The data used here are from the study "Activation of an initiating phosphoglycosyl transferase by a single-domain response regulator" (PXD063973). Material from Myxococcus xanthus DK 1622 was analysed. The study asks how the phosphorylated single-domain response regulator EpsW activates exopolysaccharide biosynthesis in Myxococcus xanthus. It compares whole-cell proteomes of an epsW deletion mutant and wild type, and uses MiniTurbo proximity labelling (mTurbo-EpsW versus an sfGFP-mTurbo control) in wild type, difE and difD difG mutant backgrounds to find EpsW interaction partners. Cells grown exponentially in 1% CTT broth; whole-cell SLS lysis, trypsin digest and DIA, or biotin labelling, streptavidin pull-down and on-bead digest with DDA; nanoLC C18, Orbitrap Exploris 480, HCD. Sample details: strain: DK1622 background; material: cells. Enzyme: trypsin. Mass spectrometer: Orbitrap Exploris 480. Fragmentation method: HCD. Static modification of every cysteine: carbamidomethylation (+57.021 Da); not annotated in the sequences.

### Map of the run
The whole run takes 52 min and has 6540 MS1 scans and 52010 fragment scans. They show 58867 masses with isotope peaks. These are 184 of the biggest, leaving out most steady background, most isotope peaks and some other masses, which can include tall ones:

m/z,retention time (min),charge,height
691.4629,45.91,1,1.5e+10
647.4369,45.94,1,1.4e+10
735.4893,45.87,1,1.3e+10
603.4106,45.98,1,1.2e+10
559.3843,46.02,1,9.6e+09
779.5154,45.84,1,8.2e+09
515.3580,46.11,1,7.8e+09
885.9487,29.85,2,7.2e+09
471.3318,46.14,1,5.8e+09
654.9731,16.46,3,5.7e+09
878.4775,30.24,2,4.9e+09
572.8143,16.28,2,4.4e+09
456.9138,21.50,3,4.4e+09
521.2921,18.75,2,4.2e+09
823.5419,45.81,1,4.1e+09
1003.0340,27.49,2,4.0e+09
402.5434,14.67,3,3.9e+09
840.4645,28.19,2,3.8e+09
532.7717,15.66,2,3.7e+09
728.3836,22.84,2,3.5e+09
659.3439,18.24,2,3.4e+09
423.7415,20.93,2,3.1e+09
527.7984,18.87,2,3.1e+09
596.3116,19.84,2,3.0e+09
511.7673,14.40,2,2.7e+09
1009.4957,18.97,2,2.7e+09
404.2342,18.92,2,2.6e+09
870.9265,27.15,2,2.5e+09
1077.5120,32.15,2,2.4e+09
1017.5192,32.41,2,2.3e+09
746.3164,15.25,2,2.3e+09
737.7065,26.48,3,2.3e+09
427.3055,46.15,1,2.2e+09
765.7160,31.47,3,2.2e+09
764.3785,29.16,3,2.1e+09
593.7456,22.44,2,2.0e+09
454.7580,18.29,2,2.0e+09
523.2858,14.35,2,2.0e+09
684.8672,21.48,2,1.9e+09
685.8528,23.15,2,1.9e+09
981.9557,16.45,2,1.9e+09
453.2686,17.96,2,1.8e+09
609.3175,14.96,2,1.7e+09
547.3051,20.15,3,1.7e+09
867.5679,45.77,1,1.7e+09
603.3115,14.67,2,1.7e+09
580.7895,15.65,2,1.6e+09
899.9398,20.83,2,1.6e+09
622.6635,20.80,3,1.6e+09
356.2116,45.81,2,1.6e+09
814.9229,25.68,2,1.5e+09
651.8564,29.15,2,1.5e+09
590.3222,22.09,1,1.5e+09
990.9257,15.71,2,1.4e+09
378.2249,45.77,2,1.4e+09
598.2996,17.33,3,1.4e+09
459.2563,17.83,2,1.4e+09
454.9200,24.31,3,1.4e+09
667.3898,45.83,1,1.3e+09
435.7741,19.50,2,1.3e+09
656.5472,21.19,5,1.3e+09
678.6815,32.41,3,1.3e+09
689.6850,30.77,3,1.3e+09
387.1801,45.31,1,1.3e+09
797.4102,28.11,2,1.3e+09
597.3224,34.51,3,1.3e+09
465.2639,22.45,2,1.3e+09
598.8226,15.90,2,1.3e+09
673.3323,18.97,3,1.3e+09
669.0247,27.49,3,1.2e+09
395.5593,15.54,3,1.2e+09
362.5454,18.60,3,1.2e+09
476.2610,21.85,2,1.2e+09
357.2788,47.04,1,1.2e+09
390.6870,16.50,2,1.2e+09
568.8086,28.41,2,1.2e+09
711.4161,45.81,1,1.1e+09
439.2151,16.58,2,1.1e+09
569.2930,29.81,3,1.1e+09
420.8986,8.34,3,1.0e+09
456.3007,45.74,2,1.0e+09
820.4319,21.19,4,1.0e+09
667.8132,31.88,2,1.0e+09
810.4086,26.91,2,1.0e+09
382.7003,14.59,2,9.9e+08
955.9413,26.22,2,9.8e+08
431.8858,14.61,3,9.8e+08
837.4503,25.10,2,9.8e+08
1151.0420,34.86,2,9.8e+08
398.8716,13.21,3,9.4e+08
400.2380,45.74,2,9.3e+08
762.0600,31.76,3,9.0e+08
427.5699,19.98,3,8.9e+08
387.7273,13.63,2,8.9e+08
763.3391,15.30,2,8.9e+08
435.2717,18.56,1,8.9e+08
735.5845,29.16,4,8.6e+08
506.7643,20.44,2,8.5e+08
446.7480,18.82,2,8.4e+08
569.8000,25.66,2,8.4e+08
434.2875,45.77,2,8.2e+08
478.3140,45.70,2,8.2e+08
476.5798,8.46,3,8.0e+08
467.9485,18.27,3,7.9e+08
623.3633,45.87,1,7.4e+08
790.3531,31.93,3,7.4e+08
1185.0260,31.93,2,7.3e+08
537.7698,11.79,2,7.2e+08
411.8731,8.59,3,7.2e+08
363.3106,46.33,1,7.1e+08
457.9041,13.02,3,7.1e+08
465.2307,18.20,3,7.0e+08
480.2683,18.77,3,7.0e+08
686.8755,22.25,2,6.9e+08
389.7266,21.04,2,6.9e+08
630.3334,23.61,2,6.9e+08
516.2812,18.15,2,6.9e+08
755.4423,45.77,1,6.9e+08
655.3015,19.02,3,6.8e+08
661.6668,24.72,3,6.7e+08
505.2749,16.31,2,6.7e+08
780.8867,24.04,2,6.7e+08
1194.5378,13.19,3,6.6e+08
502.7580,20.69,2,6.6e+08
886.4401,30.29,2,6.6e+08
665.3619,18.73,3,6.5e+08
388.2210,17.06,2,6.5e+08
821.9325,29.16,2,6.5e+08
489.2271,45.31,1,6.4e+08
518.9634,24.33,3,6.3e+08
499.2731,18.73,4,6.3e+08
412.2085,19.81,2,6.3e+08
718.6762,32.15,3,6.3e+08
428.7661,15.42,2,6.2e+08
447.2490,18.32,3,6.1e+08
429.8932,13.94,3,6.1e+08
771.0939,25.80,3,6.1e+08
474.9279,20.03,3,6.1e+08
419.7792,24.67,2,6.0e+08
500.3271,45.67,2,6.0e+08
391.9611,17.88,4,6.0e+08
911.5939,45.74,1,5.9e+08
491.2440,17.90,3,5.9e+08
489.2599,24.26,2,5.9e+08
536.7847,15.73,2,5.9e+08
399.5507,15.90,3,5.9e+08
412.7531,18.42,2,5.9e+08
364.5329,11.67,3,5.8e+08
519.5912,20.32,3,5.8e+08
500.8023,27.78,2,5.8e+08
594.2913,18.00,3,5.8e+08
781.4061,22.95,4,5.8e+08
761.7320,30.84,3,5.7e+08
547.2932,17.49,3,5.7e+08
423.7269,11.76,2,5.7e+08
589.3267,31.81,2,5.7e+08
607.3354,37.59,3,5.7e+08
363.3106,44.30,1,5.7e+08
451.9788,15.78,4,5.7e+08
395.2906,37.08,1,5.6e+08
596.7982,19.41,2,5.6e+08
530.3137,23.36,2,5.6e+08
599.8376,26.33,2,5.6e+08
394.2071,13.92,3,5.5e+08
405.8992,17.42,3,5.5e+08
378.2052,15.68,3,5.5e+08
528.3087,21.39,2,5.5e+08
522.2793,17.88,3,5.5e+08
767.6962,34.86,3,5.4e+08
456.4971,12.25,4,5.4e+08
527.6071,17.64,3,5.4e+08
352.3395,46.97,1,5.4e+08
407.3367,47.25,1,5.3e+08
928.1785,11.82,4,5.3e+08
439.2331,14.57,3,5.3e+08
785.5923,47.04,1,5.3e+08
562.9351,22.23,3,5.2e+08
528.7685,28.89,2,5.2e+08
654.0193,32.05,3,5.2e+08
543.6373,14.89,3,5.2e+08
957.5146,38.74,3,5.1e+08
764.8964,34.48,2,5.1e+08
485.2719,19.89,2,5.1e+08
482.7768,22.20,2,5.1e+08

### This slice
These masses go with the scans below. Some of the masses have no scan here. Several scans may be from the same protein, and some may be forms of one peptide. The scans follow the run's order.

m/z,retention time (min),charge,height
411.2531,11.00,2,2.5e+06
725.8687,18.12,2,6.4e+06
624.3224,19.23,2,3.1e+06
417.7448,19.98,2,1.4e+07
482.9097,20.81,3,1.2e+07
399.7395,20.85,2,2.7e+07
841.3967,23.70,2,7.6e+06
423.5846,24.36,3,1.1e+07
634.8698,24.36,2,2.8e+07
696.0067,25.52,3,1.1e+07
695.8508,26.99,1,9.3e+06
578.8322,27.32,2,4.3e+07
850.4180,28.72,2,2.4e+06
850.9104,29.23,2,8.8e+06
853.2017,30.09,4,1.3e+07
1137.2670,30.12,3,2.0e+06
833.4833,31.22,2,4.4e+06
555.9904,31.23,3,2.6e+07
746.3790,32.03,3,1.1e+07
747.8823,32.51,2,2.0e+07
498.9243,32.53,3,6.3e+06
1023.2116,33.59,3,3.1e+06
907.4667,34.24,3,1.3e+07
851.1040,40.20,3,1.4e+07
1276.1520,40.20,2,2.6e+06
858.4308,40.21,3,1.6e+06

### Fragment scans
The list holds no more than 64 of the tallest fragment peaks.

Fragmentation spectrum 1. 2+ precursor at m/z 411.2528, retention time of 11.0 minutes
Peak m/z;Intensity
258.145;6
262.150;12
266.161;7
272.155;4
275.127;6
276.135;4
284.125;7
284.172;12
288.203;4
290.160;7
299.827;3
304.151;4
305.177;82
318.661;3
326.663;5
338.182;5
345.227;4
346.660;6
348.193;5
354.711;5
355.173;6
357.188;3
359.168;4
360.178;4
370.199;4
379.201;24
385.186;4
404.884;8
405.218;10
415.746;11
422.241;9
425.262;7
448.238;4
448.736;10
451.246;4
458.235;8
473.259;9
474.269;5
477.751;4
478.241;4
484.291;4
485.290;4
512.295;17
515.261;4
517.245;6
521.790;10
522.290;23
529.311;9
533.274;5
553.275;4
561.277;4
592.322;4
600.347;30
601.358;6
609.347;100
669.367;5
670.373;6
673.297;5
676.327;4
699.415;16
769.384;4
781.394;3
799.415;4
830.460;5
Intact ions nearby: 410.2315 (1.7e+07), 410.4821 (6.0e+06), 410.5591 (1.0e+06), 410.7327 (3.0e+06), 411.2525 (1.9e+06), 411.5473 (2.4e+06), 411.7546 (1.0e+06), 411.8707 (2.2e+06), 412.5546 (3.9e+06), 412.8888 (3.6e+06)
Assigned peaks: y2+ at 288.20 | y3+ at 425.26 | y4+ at 512.30 | y5+ at 609.35 | y5++ at 305.18 | y6++ at 354.71 | y5-NH3+ at 592.32 | internal SHL at 338.18
Matches:
* IVPSHLR	fairly high

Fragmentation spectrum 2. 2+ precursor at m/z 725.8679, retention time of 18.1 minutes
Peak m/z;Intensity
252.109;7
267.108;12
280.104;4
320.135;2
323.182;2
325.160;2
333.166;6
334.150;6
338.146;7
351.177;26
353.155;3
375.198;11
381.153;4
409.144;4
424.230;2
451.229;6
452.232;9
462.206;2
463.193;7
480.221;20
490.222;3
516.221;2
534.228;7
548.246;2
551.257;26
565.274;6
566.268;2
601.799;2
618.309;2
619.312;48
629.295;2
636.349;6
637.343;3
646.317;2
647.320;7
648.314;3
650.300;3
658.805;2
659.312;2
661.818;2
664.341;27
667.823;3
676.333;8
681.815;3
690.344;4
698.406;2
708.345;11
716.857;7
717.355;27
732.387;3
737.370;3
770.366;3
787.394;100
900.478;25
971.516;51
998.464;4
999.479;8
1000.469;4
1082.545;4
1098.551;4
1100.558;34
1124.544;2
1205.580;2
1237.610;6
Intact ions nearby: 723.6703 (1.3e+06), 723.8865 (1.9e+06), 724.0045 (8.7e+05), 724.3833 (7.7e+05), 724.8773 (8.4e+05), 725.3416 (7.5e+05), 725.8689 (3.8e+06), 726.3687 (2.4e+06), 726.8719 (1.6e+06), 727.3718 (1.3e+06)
Assigned peaks: y3+ at 375.20 | y4+ at 490.22 | y6+ at 690.34 | y7+ at 787.39 | y8+ at 900.48 | y9+ at 971.52 | y10+ at 1100.56 | y11+ at 1237.61 | y11++ at 619.31 | y12++ at 676.33 | b3+ at 351.18 | b4+ at 480.22 | b5+ at 551.26 | b6+ at 664.34 | b11+ at 1205.58 | y7-NH3+ at 770.37 | y10-H2O+ at 1082.55 | y12-NH3++ at 667.82 | b3-H2O+ at 333.17 | b3-NH3+ at 334.15 | b4-H2O+ at 462.21 | b4-NH3+ at 463.19 | b5-NH3+ at 534.23 | b6-NH3+ at 647.32 | a3+ at 323.18 | a6+ at 636.35 | p-H2O++ at 716.86 | p-NH3++ at 717.36 | internal NH at 252.11 | internal HE at 267.11 | internal HEA-H2O at 320.14 | internal HEA at 338.15 | internal NHE at 381.15 | internal HEAL at 451.23
Matches:
* VNHEALPSLDEAR	high

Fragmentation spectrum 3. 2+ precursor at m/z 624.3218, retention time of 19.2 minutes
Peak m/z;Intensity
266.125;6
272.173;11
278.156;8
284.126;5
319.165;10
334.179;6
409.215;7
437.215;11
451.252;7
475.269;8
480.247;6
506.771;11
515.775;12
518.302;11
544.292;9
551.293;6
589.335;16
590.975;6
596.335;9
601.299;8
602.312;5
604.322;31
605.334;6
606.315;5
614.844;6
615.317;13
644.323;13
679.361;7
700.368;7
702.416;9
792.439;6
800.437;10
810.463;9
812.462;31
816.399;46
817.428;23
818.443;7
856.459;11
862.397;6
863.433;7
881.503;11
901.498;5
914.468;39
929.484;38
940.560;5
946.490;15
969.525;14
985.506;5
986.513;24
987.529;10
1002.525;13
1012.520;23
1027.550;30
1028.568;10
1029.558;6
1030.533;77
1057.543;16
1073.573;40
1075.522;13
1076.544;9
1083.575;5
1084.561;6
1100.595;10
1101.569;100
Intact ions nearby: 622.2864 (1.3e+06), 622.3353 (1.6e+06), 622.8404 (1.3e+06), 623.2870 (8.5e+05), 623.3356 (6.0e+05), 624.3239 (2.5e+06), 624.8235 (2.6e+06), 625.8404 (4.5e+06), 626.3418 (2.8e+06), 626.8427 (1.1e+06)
Assigned peaks: y3+ at 319.17 | y6+ at 644.32 | y7+ at 800.44 | y8+ at 914.47 | y9+ at 1027.55 | b3+ at 334.18 | b5+ at 604.32 | b7+ at 816.40 | b8+ at 929.48 | b9+ at 1030.53 | b9++ at 515.78 | b10+ at 1101.57 | b10++ at 551.29 | b9-H2O+ at 1012.52 | b9-H2O++ at 506.77 | b10-H2O+ at 1083.58 | b10-NH3+ at 1084.56 | a10+ at 1073.57 | p-H2O++ at 615.32
Matches:
* GYLNRPDLTAQ	high

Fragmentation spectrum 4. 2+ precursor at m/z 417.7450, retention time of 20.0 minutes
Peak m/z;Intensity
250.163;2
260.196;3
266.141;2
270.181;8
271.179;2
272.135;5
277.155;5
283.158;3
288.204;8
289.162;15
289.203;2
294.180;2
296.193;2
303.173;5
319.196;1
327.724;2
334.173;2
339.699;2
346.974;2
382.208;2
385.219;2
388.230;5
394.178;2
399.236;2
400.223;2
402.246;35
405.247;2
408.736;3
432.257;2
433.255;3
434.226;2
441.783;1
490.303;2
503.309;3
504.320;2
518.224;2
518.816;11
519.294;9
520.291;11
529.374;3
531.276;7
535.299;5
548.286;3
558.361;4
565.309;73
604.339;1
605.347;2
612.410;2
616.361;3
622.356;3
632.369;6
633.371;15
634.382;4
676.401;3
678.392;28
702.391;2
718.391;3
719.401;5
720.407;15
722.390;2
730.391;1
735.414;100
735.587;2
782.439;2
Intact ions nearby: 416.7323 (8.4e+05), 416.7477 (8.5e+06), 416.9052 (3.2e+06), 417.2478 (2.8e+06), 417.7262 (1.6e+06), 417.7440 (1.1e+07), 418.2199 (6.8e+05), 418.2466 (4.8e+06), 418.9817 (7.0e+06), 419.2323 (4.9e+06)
Assigned peaks: y2+ at 289.16 | y3+ at 402.25 | y4+ at 565.31 | y4++ at 283.16 | y5+ at 678.39 | y5++ at 339.70 | y6+ at 735.41 | b3+ at 270.18 | y2-NH3+ at 272.14 | y3-NH3+ at 385.22 | y4-NH3+ at 548.29 | y6-NH3+ at 718.39 | p-H2O++ at 408.74 | internal LY at 277.16 | internal GLY at 334.17
Matches:
* VGLYLNR	high

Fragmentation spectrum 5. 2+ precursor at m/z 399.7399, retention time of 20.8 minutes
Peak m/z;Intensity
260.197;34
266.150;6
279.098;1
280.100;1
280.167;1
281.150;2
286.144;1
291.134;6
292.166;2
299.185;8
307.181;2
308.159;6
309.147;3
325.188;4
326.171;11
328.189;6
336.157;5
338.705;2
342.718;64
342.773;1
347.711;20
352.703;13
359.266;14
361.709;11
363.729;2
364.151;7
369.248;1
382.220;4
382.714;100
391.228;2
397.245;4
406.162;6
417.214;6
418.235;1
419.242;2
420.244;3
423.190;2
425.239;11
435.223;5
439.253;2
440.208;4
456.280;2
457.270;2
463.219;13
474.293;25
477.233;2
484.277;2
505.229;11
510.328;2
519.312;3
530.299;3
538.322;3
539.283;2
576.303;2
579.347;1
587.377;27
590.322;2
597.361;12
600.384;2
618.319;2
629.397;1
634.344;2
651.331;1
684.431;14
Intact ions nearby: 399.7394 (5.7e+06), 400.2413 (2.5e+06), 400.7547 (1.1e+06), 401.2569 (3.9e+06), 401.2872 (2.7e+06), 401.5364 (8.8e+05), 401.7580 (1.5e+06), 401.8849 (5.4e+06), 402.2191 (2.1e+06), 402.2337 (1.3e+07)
Assigned peaks: y2+ at 260.20 | y3+ at 359.27 | y4+ at 474.29 | y5+ at 587.38 | y6+ at 684.43 | y6++ at 342.72 | b3+ at 325.19 | b5+ at 539.28 | y4-H2O+ at 456.28 | y4-NH3+ at 457.27 | b3-H2O+ at 307.18 | b3-NH3+ at 308.16 | b4-NH3+ at 423.19 | p-NH3++ at 391.23 | internal PID at 326.17 | internal IDV at 328.19 | internal PIDV at 425.24 | internal PIDVL at 538.32
Matches:
* NPIDVLK	high

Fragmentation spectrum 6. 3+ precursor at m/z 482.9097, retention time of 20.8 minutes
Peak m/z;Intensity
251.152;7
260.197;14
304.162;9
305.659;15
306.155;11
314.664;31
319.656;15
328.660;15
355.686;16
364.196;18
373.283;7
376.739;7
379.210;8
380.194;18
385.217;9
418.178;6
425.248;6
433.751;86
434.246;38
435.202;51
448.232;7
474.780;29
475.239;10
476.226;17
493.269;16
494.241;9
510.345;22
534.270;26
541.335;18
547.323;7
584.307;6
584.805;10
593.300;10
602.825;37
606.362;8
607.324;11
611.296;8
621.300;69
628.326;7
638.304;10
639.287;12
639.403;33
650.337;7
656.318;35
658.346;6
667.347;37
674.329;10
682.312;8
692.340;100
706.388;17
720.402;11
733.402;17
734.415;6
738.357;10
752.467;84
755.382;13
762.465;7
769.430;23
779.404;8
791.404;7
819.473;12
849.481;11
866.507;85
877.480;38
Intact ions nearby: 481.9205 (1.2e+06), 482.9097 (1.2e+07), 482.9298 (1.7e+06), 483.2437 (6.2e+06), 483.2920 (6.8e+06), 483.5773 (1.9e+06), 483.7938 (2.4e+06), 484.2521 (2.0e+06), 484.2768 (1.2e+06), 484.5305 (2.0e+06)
Assigned peaks: y2+ at 304.16 | y3+ at 435.20 | y4+ at 534.27 | y5+ at 621.30 | y6+ at 692.34 | y7+ at 791.40 | b3+ at 379.21 | b5+ at 656.32 | b5++ at 328.66 | b6+ at 755.38 | y3-NH3+ at 418.18 | y6-H2O+ at 674.33 | b4-H2O+ at 475.24 | b4-NH3+ at 476.23 | b5-H2O+ at 638.30 | b5-NH3+ at 639.29 | b5-H2O++ at 319.66 | b6-NH3+ at 738.36
Matches:
* QLHNYVASVMER	high

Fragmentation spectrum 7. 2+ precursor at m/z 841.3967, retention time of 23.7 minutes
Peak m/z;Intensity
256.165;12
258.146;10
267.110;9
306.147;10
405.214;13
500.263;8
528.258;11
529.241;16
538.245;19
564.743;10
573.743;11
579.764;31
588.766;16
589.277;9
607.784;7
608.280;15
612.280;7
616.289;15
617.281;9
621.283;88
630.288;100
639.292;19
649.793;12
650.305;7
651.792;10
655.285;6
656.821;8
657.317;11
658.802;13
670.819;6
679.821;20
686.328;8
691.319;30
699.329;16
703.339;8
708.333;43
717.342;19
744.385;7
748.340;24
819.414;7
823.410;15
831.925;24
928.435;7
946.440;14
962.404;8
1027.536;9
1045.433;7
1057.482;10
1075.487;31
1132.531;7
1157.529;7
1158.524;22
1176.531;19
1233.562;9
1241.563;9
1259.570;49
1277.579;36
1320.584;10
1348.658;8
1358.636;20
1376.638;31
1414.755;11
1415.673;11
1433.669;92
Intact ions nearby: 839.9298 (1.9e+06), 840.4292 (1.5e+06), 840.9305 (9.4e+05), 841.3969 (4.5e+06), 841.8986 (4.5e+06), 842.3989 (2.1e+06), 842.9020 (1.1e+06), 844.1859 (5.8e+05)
Assigned peaks: y3+ at 306.15 | y4+ at 405.21 | b4+ at 528.26 | b5+ at 691.32 | b6+ at 748.34 | b8+ at 946.44 | b9+ at 1075.49 | b9++ at 538.25 | b10+ at 1176.53 | b10++ at 588.77 | b11+ at 1277.58 | b11++ at 639.29 | b12+ at 1376.64 | b13+ at 1433.67 | b13++ at 717.34 | b8-H2O+ at 928.44 | b9-H2O+ at 1057.48 | b9-H2O++ at 529.24 | b10-H2O+ at 1158.52 | b10-H2O++ at 579.76 | b11-H2O+ at 1259.57 | b11-H2O++ at 630.29 | b12-H2O+ at 1358.64 | b12-H2O++ at 679.82 | b13-H2O+ at 1415.67 | b13-H2O++ at 708.33 | a4+ at 500.26 | a12+ at 1348.66 | internal VGV at 256.17 | internal TVG at 258.15
Matches:
* IYNHYGPTETTVGVM	high

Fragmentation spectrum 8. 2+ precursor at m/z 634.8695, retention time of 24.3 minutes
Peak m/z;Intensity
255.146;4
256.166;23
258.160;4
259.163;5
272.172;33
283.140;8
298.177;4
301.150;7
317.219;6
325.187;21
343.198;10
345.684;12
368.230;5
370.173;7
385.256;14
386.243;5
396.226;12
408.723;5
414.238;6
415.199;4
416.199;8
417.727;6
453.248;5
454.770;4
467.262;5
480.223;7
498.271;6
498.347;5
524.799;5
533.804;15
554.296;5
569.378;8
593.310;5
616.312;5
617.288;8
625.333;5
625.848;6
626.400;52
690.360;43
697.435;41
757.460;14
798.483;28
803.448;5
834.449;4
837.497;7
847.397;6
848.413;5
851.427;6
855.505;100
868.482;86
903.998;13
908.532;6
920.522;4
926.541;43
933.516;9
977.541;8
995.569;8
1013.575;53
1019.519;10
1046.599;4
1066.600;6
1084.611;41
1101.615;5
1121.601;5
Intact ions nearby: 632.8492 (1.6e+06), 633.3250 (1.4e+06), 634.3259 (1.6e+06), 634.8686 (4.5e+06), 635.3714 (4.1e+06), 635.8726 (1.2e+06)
Assigned peaks: y2+ at 272.17 | y3+ at 385.26 | y5+ at 569.38 | y6+ at 626.40 | y7+ at 697.44 | y8+ at 798.48 | y9+ at 855.51 | y10+ at 926.54 | y11+ at 1013.58 | y12+ at 1084.61 | b3+ at 256.17 | b4+ at 343.20 | b5+ at 414.24 | y2-NH3+ at 255.15 | y3-NH3+ at 368.23 | y9-H2O+ at 837.50 | y10-H2O+ at 908.53 | y10-H2O++ at 454.77 | y11-H2O+ at 995.57 | y12-H2O+ at 1066.60 | y12-H2O++ at 533.80 | b4-H2O+ at 325.19 | b5-H2O+ at 396.23 | b6-H2O+ at 453.25 | b7-H2O+ at 554.30 | b8-H2O+ at 625.33 | a5+ at 386.24 | internal AGTA at 301.15
Matches:
* ALASAGTAGALLPR	high

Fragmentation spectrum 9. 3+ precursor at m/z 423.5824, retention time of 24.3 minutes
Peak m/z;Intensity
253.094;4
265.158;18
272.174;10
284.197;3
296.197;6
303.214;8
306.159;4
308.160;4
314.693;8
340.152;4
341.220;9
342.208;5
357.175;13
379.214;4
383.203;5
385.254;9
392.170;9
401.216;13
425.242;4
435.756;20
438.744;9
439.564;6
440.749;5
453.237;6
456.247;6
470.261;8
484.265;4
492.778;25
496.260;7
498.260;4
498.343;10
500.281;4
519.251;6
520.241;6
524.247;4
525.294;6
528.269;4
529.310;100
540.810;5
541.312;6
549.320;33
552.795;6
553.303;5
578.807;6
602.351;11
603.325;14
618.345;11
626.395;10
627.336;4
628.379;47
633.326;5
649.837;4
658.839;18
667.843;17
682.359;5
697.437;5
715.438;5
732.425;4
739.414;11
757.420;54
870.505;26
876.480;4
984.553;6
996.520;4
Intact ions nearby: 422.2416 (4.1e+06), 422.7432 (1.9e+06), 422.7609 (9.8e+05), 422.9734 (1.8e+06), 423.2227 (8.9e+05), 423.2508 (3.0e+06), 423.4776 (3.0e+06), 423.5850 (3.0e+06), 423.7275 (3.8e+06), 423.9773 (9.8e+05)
Assigned peaks: y2+ at 303.21 | y4+ at 529.31 | y4++ at 265.16 | y5+ at 628.38 | y5++ at 314.69 | y6+ at 757.42 | y6++ at 379.21 | y7+ at 870.51 | y7++ at 435.76 | y8+ at 984.55 | y8++ at 492.78 | y9++ at 549.32 | b3+ at 284.20 | y6-H2O+ at 739.41 | y8-NH3++ at 484.27 | y9-NH3++ at 540.81 | internal LLN at 341.22 | internal NLE at 357.18 | internal PER at 383.20 | internal NLEV at 456.25 | internal LNLE at 470.26 | y9-NH3++ isotope at 541.31
Matches:
* GLLNLEVPERK as its M+1 isotope	fairly high

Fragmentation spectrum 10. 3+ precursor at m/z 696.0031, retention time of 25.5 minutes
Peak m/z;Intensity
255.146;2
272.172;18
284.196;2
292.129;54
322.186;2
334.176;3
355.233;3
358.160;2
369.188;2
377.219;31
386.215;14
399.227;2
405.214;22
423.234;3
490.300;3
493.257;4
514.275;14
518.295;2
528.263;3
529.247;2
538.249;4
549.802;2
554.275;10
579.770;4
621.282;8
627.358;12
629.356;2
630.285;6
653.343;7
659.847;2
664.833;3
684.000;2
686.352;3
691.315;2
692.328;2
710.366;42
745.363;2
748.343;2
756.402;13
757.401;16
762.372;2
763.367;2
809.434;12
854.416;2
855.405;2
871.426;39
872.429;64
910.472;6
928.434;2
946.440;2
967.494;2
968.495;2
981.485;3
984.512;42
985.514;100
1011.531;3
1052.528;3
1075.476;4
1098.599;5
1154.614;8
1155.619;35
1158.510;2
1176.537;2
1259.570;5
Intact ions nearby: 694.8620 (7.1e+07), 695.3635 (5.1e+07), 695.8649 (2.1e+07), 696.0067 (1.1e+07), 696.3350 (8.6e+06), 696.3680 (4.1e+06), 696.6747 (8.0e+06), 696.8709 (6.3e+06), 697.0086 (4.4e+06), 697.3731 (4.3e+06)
Relative to scan 7, the neutral mass is about 404.21 Da heavier. Shared peaks include scan 7's b4+, b5+, b6+, b8+, b9+, b9++ and b10+. Moved by the same mass: that scan's y3+ to 710.37 (y6+ here), y4+ to 809.43 (y7+ here).
Assigned peaks: y2+ at 322.19 | y3+ at 423.23 | y4+ at 554.28 | y5+ at 653.34 | y6+ at 710.37 | y7+ at 809.43 | y7++ at 405.21 | y8+ at 910.47 | y9+ at 1011.53 | b4+ at 528.26 | b5+ at 691.32 | b6+ at 748.34 | b8+ at 946.44 | b9+ at 1075.48 | b9++ at 538.25 | b10+ at 1176.54 | b8-H2O+ at 928.43 | b9-H2O++ at 529.25 | b10-H2O+ at 1158.51 | b10-H2O++ at 579.77 | b11-H2O+ at 1259.57 | b11-H2O++ at 630.29
Matches:
* IYNHYGPTETTVGVMTFR	fairly high

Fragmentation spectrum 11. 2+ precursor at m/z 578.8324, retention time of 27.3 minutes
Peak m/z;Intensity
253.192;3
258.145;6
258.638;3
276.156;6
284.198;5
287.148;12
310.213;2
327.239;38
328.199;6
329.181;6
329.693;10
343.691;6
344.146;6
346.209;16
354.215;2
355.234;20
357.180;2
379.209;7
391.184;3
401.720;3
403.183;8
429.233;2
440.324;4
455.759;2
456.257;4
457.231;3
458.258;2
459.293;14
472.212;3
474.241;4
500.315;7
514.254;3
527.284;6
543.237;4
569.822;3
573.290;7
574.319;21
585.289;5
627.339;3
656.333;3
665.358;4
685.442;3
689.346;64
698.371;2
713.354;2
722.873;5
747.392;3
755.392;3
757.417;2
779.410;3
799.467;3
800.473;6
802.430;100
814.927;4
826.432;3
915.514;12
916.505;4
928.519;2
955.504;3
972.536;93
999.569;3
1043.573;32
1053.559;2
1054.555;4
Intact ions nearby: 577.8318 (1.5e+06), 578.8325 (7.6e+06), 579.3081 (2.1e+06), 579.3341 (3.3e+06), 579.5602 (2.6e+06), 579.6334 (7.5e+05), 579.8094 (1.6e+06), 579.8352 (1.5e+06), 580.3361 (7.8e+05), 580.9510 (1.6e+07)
Assigned peaks: y3+ at 346.21 | y4+ at 459.29 | y5+ at 574.32 | y6+ at 689.35 | y7+ at 802.43 | y7++ at 401.72 | y8+ at 915.51 | y8++ at 458.26 | y9+ at 972.54 | y10+ at 1043.57 | b4+ at 355.23 | b7+ at 698.37 | y3-H2O+ at 328.20 | y3-NH3+ at 329.18 | y9-NH3+ at 955.50 | a4+ at 327.24 | p-H2O++ at 569.82 | internal GLL at 284.20 | internal LDD at 344.15 | internal DIQ at 357.18 | internal LLDD at 457.23
Matches:
* LAGLLDDIQAK	high

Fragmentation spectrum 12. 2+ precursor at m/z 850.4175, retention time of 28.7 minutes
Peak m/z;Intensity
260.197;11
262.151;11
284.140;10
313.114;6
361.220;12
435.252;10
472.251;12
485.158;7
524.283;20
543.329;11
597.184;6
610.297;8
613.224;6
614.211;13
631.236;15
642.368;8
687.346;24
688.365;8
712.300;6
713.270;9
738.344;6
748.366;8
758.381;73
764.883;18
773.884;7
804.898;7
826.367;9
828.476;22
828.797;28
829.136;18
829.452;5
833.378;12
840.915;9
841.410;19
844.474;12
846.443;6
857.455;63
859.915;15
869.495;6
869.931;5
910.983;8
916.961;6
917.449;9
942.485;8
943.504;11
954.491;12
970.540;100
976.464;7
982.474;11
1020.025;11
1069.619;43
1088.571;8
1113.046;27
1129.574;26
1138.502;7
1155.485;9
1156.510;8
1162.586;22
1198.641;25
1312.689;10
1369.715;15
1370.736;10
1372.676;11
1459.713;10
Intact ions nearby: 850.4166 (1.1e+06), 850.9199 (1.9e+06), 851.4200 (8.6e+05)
Assigned peaks: y2+ at 262.15 | y3+ at 361.22 | y4+ at 524.28 | y5+ at 687.35 | y6+ at 758.38 | y7+ at 857.46 | y8+ at 970.54 | y9+ at 1069.62 | y10+ at 1198.64 | y11+ at 1312.69 | y12+ at 1369.72 | b6+ at 631.24 | b3-H2O+ at 313.11 | b5-NH3+ at 485.16 | b6-H2O+ at 613.22 | b6-NH3+ at 614.21 | b7-H2O+ at 712.30 | b7-NH3+ at 713.27 | b8-NH3+ at 826.37 | p-H2O++ at 841.41
Matches:
* DTNGNEVLVAYYVSR	high

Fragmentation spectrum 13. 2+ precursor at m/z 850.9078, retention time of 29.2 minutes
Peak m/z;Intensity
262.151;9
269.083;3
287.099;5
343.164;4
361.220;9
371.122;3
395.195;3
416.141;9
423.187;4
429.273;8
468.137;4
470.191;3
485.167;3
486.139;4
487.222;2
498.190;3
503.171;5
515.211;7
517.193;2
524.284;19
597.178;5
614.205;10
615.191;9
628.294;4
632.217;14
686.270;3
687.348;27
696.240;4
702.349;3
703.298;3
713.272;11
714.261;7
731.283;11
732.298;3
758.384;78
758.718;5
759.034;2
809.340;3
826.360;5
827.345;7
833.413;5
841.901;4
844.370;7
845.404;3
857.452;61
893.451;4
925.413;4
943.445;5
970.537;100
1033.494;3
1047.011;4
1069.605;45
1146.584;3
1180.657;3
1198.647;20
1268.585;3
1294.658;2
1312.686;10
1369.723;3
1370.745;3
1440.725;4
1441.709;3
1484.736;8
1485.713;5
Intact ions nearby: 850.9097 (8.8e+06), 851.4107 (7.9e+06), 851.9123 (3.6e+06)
Relative to scan 12, the neutral mass is about 0.98 Da heavier. Shared peaks include that scan's y5+, y6+, y7+, y8+, y9+, y10+, y11+ and y12+. Moved by the same mass: that scan's b6+ to 632.22.
Assigned peaks: y2+ at 262.15 | y3+ at 361.22 | y4+ at 524.28 | y5+ at 687.35 | y6+ at 758.38 | y7+ at 857.45 | y8+ at 970.54 | y9+ at 1069.61 | y10+ at 1198.65 | y11+ at 1312.69 | y12+ at 1369.72 | y13+ at 1484.74 | b5+ at 503.17 | b6+ at 632.22 | b7+ at 731.28 | b8+ at 844.37 | b9+ at 943.45 | b4-H2O+ at 371.12 | b5-H2O+ at 485.17 | b6-H2O+ at 614.21 | b6-NH3+ at 615.19 | b7-H2O+ at 713.27 | b7-NH3+ at 714.26 | b8-H2O+ at 826.36 | b8-NH3+ at 827.35 | p-H2O++ at 841.90 | internal N[Deamidated]GN at 287.10 | internal NEV at 343.16 | internal N[Deamidated]GNE at 416.14
Matches:
* DTN[Deamidated]GNEVLVAYYVSR	high

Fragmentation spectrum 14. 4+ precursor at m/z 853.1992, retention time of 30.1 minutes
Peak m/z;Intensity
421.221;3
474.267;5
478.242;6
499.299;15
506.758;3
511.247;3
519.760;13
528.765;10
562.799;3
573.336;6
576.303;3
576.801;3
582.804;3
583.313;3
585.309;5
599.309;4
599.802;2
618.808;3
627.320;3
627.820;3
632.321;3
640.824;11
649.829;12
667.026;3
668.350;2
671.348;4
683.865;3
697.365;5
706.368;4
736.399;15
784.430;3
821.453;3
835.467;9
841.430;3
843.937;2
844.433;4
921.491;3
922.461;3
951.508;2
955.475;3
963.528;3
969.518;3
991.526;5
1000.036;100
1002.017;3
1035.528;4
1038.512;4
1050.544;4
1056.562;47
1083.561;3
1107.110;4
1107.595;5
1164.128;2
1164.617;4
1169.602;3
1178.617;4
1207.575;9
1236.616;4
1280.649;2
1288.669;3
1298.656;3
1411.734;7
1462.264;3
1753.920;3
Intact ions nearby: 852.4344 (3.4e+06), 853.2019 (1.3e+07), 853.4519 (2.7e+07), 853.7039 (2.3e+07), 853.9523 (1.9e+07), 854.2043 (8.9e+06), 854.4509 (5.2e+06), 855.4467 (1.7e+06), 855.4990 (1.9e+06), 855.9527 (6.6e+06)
Assigned peaks: y4+ at 474.27 | y5+ at 573.34 | y6+ at 736.40 | y7+ at 835.47 | y8+ at 963.53 | y10+ at 1178.62 | y16++ at 951.51 | y17++ at 1000.04 | y17+++ at 667.03 | y19++ at 1107.11 | y20++ at 1164.13 | b9+ at 969.52 | b10+ at 1083.56 | b11++ at 599.31 | b12+ at 1298.66 | b12++ at 649.83 | b13+ at 1411.73 | b13++ at 706.37 | y17-NH3++ at 991.53 | b12-H2O+ at 1280.65 | b12-H2O++ at 640.82 | b13-H2O++ at 697.37 | b20-H2O++ at 1107.60 | b21-H2O++ at 1164.62
Matches:
* LEPSRPFAANNTLPLERPIDNTQVYVLDAR	fairly high
Likely interfering peptide: ALADVWEHLGDPVQR [z=2] - y4+ at 499.30 | y6+ at 671.35 | y7+ at 784.43 | y8+ at 921.49 | b9+ at 1035.53 | b11+ at 1207.58 | y10+ at 1236.62

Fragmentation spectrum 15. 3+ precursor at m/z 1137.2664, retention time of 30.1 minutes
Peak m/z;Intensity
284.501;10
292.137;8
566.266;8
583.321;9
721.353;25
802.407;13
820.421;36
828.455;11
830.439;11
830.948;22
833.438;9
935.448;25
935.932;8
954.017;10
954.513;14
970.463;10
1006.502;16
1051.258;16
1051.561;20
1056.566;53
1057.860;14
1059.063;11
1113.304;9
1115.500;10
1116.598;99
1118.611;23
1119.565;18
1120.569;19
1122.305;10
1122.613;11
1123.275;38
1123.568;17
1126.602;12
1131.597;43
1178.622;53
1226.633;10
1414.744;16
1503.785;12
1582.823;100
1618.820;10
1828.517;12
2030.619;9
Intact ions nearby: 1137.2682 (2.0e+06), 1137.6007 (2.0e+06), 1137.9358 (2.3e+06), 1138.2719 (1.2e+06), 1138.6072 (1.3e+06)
Assigned peaks: y10+ at 1178.62 | y13+ at 1503.79 | y14++ at 830.44 | y18++ at 1056.57 | b5+ at 583.32 | b17++ at 954.02 | b19++ at 1059.06 | b20++ at 1116.60 | b28++ at 1582.82 | p-NH3+++ at 1131.60 | y14++ isotope at 830.95 | b17++ isotope at 954.51
Matches:
* LEPSRPFAANNTLPLERPIDNTQVYVLDAR	low

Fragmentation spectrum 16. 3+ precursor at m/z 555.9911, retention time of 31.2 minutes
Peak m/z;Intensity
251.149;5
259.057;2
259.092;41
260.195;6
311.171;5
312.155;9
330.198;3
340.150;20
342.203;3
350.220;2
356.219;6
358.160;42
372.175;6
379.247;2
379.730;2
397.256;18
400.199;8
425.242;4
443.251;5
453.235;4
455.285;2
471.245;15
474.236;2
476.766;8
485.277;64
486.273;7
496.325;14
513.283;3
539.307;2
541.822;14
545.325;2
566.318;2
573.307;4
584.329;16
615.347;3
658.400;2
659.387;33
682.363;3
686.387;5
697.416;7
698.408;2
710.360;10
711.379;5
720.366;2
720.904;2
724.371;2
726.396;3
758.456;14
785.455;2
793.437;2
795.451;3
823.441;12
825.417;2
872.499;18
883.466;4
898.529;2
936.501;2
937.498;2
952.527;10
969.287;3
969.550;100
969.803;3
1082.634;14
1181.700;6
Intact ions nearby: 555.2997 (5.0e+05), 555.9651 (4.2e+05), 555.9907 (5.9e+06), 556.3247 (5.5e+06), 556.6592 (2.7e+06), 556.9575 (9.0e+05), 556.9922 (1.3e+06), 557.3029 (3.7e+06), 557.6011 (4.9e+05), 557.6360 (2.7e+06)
Assigned peaks: y2+ at 260.20 | y3+ at 397.26 | y4+ at 496.33 | y5+ at 659.39 | y5++ at 330.20 | y6+ at 758.46 | y6++ at 379.73 | y7+ at 872.50 | y8+ at 969.55 | y8++ at 485.28 | y9+ at 1082.63 | y9++ at 541.82 | y10+ at 1181.70 | b3+ at 356.22 | b5+ at 584.33 | b6+ at 697.42 | y3-H2O+ at 379.25 | y8-NH3+ at 952.53 | y8-NH3++ at 476.77 | b5-H2O+ at 566.32 | internal HL at 251.15 | internal EE at 259.09 | internal PNV at 311.17 | internal EEV-H2O at 340.15 | internal EVL at 342.20 | internal VHL at 350.22 | internal EEV at 358.16 | internal IEE at 372.18 | internal YVH at 400.20 | internal IEEV at 471.25 | internal PNVY at 474.24 | internal YVHL at 513.28 | internal PNVYV at 573.31 | internal PNVYVH at 710.36
Matches:
* LIEEVLPNVYVHLK	high

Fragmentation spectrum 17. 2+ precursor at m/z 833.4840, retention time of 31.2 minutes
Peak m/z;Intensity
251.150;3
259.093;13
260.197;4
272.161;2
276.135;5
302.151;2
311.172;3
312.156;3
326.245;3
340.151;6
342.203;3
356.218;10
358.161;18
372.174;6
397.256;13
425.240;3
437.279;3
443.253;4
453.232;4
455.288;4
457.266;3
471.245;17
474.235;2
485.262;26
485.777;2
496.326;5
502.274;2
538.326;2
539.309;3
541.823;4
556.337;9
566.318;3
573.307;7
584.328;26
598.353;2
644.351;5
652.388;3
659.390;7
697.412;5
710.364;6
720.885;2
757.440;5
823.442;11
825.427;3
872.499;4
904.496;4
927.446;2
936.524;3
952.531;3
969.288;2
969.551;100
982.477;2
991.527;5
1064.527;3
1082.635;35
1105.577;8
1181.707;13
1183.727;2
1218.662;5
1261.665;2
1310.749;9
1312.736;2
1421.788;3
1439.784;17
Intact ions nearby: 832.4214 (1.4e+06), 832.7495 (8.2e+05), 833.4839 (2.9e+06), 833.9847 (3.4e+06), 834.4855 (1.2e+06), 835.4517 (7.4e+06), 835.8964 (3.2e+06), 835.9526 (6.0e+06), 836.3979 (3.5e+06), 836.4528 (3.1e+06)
The same neutral mass as scan 16, at another charge and at about the same time. Shared peaks include that scan's y3+, y4+, y5+, y7+, y8+, y9+, y9++ and y10+.
Assigned peaks: y2+ at 260.20 | y3+ at 397.26 | y4+ at 496.33 | y5+ at 659.39 | y7+ at 872.50 | y8+ at 969.55 | y9+ at 1082.64 | y9++ at 541.82 | y10+ at 1181.71 | y11+ at 1310.75 | y12+ at 1439.78 | b3+ at 356.22 | b4+ at 485.26 | b5+ at 584.33 | b6+ at 697.41 | y8-NH3+ at 952.53 | y12-H2O+ at 1421.79 | b5-H2O+ at 566.32 | a4+ at 457.27 | a5+ at 556.34 | internal HL at 251.15 | internal EE at 259.09 | internal PNV at 311.17 | internal EEV-H2O at 340.15 | internal EVL at 342.20 | internal EEV at 358.16 | internal IEE at 372.17 | internal IEEV at 471.25 | internal PNVY at 474.24 | internal PNVYVH at 710.36
Matches:
* LIEEVLPNVYVHLK	high
Likely interfering peptide: ATFQLNSFLAAQQAR [z=2] - y4+ at 502.27 | y5+ at 573.31 | y6+ at 644.35 | y8+ at 904.50 | y9+ at 991.53 | y10+ at 1105.58 | y11+ at 1218.66

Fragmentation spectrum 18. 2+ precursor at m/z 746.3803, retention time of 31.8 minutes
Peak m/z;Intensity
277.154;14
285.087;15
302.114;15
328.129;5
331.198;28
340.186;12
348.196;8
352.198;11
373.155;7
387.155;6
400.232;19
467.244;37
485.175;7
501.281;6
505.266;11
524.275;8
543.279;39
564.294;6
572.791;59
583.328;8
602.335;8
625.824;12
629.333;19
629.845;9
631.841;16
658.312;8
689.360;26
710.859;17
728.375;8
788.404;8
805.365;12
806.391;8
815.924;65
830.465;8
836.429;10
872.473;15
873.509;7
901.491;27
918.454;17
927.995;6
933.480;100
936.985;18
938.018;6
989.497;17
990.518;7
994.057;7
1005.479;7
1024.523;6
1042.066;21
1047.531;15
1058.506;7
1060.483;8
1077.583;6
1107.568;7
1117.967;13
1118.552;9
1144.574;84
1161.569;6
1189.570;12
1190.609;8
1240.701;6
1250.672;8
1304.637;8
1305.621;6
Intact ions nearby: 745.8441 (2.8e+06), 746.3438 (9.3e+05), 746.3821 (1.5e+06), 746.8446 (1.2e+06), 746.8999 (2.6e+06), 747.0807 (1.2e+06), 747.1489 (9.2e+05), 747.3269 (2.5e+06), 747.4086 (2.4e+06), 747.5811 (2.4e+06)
Assigned peaks: y4+ at 400.23 | y5+ at 501.28 | y6+ at 602.34 | y7+ at 689.36 | y8+ at 836.43 | y9+ at 933.48 | y9++ at 467.24 | y10+ at 1047.53 | y11+ at 1144.57 | y11++ at 572.79 | y12++ at 629.33 | b3+ at 348.20 | b11+ at 1189.57
Matches:
* SFLPNPFSTTPGAR	high

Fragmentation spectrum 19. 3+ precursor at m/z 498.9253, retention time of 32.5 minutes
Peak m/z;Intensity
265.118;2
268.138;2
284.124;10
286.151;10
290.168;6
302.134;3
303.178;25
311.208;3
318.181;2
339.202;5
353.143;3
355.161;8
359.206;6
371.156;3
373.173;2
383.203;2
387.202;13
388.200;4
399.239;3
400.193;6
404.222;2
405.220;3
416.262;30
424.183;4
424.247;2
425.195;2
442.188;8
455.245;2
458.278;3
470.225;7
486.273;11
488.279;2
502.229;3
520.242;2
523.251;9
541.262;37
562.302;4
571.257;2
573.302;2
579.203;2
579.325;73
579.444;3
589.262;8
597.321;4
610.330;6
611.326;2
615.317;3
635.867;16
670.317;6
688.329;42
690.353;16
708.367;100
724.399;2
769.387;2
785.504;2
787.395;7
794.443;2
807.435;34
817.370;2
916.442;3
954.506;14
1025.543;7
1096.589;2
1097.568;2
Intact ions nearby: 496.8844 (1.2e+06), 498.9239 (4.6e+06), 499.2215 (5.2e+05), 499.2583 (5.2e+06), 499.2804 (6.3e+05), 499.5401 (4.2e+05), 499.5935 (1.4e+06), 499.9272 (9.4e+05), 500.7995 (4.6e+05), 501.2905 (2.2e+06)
Assigned peaks: y2+ at 303.18 | y3+ at 416.26 | y4+ at 579.33 | y4++ at 290.17 | y5+ at 708.37 | y6+ at 807.44 | y6++ at 404.22 | y7+ at 954.51 | y8+ at 1025.54 | y9+ at 1096.59 | y10++ at 597.32 | b3+ at 302.13 | b5+ at 470.23 | b6+ at 541.26 | b7+ at 688.33 | b8+ at 787.40 | b9+ at 916.44 | y2-NH3+ at 286.15 | y3-NH3+ at 399.24 | y4-NH3+ at 562.30 | y5-H2O+ at 690.35 | b3-H2O+ at 284.12 | b6-H2O+ at 523.25 | b7-H2O+ at 670.32 | b8-H2O+ at 769.39 | internal AFV at 318.18 | internal DPAA at 355.16 | internal SDPA at 371.16 | internal PAAF at 387.20 | internal PAAFV at 486.27 | internal PAAFVE at 615.32
Matches:
* VSDPAAFVEYLQR	high

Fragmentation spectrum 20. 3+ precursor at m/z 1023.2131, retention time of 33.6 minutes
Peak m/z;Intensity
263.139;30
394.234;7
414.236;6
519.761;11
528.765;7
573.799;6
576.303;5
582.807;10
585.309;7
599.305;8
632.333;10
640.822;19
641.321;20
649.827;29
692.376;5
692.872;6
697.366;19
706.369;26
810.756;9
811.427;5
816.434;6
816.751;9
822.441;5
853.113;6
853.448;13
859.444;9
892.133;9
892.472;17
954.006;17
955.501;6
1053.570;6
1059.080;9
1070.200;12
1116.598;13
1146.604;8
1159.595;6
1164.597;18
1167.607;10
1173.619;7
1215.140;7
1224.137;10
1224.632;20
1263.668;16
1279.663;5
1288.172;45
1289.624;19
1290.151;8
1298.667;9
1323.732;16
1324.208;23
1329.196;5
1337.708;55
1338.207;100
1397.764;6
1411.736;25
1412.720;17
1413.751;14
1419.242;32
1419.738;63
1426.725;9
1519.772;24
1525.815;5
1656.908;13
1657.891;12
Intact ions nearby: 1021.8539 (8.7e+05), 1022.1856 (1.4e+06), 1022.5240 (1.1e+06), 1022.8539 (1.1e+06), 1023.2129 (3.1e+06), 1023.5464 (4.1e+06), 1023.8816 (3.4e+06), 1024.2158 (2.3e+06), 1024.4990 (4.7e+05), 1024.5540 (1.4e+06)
Compared with scan 14, this peptide measures about 342.15 Da lighter. The peaks in common include scan 14's b11++, b12+, b12++, b13+ and b13++.
Assigned peaks: y3+ at 394.23 | y14+ at 1656.91 | b11++ at 599.31 | b12+ at 1298.67 | b12++ at 649.83 | b13+ at 1411.74 | b13++ at 706.37 | b15++ at 811.43 | b17++ at 954.01 | b19++ at 1059.08 | b20++ at 1116.60 | b21++ at 1173.62 | b22++ at 1224.14 | b23++ at 1288.17 | b24++ at 1337.71 | b25++ at 1419.24 | b12-H2O++ at 640.82 | b12-NH3++ at 641.32 | b13-H2O++ at 697.37 | b21-H2O++ at 1164.60 | b22-H2O++ at 1215.14 | b23-NH3++ at 1279.66 | b24-NH3++ at 1329.20 | internal VY at 263.14 | b22++ isotope at 1224.63 | b24++ isotope at 1338.21 | b25++ isotope at 1419.74
Matches:
* LEPSRPFAANNTLPLERPIDNTQVYVL	fairly high

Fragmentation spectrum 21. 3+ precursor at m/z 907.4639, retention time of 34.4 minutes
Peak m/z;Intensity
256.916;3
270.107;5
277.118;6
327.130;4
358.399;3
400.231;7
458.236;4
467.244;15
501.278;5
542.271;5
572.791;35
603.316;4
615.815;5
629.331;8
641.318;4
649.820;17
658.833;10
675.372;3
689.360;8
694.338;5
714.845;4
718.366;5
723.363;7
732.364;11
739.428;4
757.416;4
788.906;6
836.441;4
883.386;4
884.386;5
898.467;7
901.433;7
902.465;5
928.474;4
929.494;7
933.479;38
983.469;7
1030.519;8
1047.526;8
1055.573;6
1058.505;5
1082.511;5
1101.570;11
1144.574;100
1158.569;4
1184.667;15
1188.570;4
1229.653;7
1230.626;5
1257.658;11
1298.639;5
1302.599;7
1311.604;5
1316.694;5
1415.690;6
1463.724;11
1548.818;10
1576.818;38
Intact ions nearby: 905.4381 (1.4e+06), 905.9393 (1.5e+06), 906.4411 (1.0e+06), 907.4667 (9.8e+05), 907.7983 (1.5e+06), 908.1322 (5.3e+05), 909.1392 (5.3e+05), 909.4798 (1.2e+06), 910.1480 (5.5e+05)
Relative to scan 18, the neutral mass is about 1228.62 Da heavier. The peaks in common include that scan's y5+, y7+, y9+, y9++, y10+, y11+, y11++ and y12++. Shifted by that mass: scan 18's b3+ to 1576.82 (b14+ here).
Assigned peaks: y4+ at 400.23 | y5+ at 501.28 | y7+ at 689.36 | y9+ at 933.48 | y9++ at 467.24 | y10+ at 1047.53 | y11+ at 1144.57 | y11++ at 572.79 | y12+ at 1257.66 | y12++ at 629.33 | b8+ at 929.49 | b9+ at 1030.52 | b10+ at 1101.57 | b12++ at 658.83 | b13+ at 1463.72 | b13++ at 732.36 | b14+ at 1576.82 | b14++ at 788.91 | y9-H2O++ at 458.24 | b12-H2O+ at 1298.64 | b12-H2O++ at 649.82 | b13-H2O++ at 723.36 | a14+ at 1548.82
Matches:
* GYLNRPDLTAQSFLPNPFSTTPGAR	high

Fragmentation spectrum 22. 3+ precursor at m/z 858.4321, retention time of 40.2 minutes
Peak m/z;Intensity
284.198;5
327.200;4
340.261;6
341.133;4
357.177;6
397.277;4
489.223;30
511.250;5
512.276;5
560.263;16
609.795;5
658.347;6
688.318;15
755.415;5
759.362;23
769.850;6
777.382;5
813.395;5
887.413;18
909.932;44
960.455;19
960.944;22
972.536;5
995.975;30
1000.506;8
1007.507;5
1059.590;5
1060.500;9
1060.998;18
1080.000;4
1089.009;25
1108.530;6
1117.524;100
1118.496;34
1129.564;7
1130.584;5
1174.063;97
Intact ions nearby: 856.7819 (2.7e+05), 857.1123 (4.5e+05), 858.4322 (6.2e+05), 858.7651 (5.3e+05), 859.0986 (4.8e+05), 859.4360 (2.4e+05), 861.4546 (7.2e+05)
Assigned peaks: y4+ at 489.22 | y5+ at 560.26 | y6+ at 688.32 | y7+ at 759.36 | y8+ at 887.41 | y9+ at 1000.51 | y10+ at 1129.56 | y16++ at 909.93 | y17++ at 960.46 | y18++ at 995.98 | y19++ at 1060.50 | y20++ at 1089.01 | y21++ at 1117.52 | y22++ at 1174.06 | b3+ at 340.26 | b4+ at 397.28 | b8+ at 755.42 | y20-H2O++ at 1080.00 | y21-H2O++ at 1108.53 | internal ILG at 284.20 | internal LGGE at 357.18 | y19++ isotope at 1061.00
Matches:
* LILGGEATPLAWAEELQAQAPGCR and a sodium ion in place of a proton (+21.982 Da), position not fixed by the fragments	fairly high

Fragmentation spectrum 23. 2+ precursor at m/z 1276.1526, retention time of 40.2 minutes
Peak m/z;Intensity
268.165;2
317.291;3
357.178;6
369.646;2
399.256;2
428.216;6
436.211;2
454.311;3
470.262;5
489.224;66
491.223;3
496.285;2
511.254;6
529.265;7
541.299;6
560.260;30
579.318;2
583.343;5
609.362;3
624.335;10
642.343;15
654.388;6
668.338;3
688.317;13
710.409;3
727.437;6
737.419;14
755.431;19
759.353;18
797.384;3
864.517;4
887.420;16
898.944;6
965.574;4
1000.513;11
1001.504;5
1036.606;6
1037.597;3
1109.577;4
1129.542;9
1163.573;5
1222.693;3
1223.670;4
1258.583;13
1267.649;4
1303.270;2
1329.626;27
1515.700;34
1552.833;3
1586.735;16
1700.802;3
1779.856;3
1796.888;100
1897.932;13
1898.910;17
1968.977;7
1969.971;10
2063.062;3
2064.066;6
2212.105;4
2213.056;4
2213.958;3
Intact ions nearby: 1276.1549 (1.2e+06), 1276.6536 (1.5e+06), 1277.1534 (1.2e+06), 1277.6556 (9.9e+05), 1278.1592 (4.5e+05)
Against scan 22, the neutral mass is about 21.98 Da lighter. Shared peaks include scan 22's b8+, y4+, y5+, y6+, y7+, y8+, y9+ and y10+. Moved by the same mass, divided by the ion's charge: scan 22's y16++ to 898.94.
Assigned peaks: y4+ at 489.22 | y5+ at 560.26 | y6+ at 688.32 | y7+ at 759.35 | y8+ at 887.42 | y9+ at 1000.51 | y10+ at 1129.54 | y11+ at 1258.58 | y12+ at 1329.63 | y13+ at 1515.70 | y14+ at 1586.74 | y16+ at 1796.89 | y16++ at 898.94 | y17+ at 1897.93 | y18+ at 1968.98 | b5+ at 454.31 | b6+ at 583.34 | b7+ at 654.39 | b8+ at 755.43 | b10+ at 965.57 | b11+ at 1036.61 | b12+ at 1222.69 | b20+ at 2063.06 | y16-NH3+ at 1779.86 | b8-H2O+ at 737.42 | a8+ at 727.44 | p-NH3++ at 1267.65 | internal LGGE at 357.18 | internal PLAWAE at 668.34 | y18+ isotope at 1969.97 | b20+ isotope at 2064.07
Matches:
* LILGGEATPLAWAEELQAQAPGCR	high

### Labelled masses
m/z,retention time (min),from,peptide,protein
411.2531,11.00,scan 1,IVPSHLR,Non-ribosomal peptide synthase (Q1D3K7)
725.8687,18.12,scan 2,VNHEALPSLDEAR,Non-ribosomal peptide synthase (Q1D3K7)
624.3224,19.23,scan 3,GYLNRPDLTAQ,Non-ribosomal peptide synthase (Q1D3K7)
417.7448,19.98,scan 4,VGLYLNR,Non-ribosomal peptide synthase (Q1D3K7)
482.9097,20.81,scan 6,QLHNYVASVMER,Non-ribosomal peptide synthase (Q1D3K7)
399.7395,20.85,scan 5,NPIDVLK,Non-ribosomal peptide synthase (Q1D3K7)
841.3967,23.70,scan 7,IYNHYGPTETTVGVM,Non-ribosomal peptide synthase (Q1D3K7)
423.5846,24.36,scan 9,GLLNLEVPERK as its M+1 isotope,General secretion pathway protein A (Q1D0C1)
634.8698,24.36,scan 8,ALASAGTAGALLPR,Non-ribosomal peptide synthase (Q1D3K7)
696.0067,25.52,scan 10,IYNHYGPTETTVGVMTFR,Non-ribosomal peptide synthase (Q1D3K7)
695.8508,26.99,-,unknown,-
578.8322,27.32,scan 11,LAGLLDDIQAK,Non-ribosomal peptide synthase (Q1D3K7)
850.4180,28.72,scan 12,DTNGNEVLVAYYVSR,Non-ribosomal peptide synthase (Q1D3K7)
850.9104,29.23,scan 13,DTN[Deamidated]GNEVLVAYYVSR,Non-ribosomal peptide synthase (Q1D3K7)
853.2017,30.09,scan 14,LEPSRPFAANNTLPLERPIDNTQVYVLDAR,Non-ribosomal peptide synthase (Q1D3K7)
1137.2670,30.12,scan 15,LEPSRPFAANNTLPLERPIDNTQVYVLDAR (uncertain),"Non-ribosomal peptide synthase (Q1D3K7), if the peptide is right"
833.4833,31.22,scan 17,LIEEVLPNVYVHLK,Non-ribosomal peptide synthase (Q1D3K7)
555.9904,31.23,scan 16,LIEEVLPNVYVHLK,Non-ribosomal peptide synthase (Q1D3K7)
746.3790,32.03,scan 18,SFLPNPFSTTPGAR,Non-ribosomal peptide synthase (Q1D3K7)
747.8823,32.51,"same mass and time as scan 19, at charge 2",VSDPAAFVEYLQR,Non-ribosomal peptide synthase (Q1D3K7)
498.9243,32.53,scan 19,VSDPAAFVEYLQR,Non-ribosomal peptide synthase (Q1D3K7)
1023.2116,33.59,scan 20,LEPSRPFAANNTLPLERPIDNTQVYVL,Non-ribosomal peptide synthase (Q1D3K7)
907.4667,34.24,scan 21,GYLNRPDLTAQSFLPNPFSTTPGAR,Non-ribosomal peptide synthase (Q1D3K7)
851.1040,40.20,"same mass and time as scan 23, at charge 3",LILGGEATPLAWAEELQAQAPGCR,Non-ribosomal peptide synthase (Q1D3K7)
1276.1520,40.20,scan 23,LILGGEATPLAWAEELQAQAPGCR,Non-ribosomal peptide synthase (Q1D3K7)
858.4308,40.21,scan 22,"LILGGEATPLAWAEELQAQAPGCR plus a sodium ion in place of a proton (+21.982 Da), site not determined",Non-ribosomal peptide synthase (Q1D3K7)

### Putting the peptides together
- Scans 1, 2, 3, 4, 5, 6, 7, 8, 10, 11, 12, 13, 14, 16, 17, 18, 19, 20, 21, 22 and 23: 18 peptides of Non-ribosomal peptide synthase (MXAN_4598, Q1D3K7). These scans cover residues 510-516, 546-556, 624-635, 677-717, 720-791, 813-837, 895-909, 925-938 and 948-960 of its 1515 residues. Scan 15 may belong here too.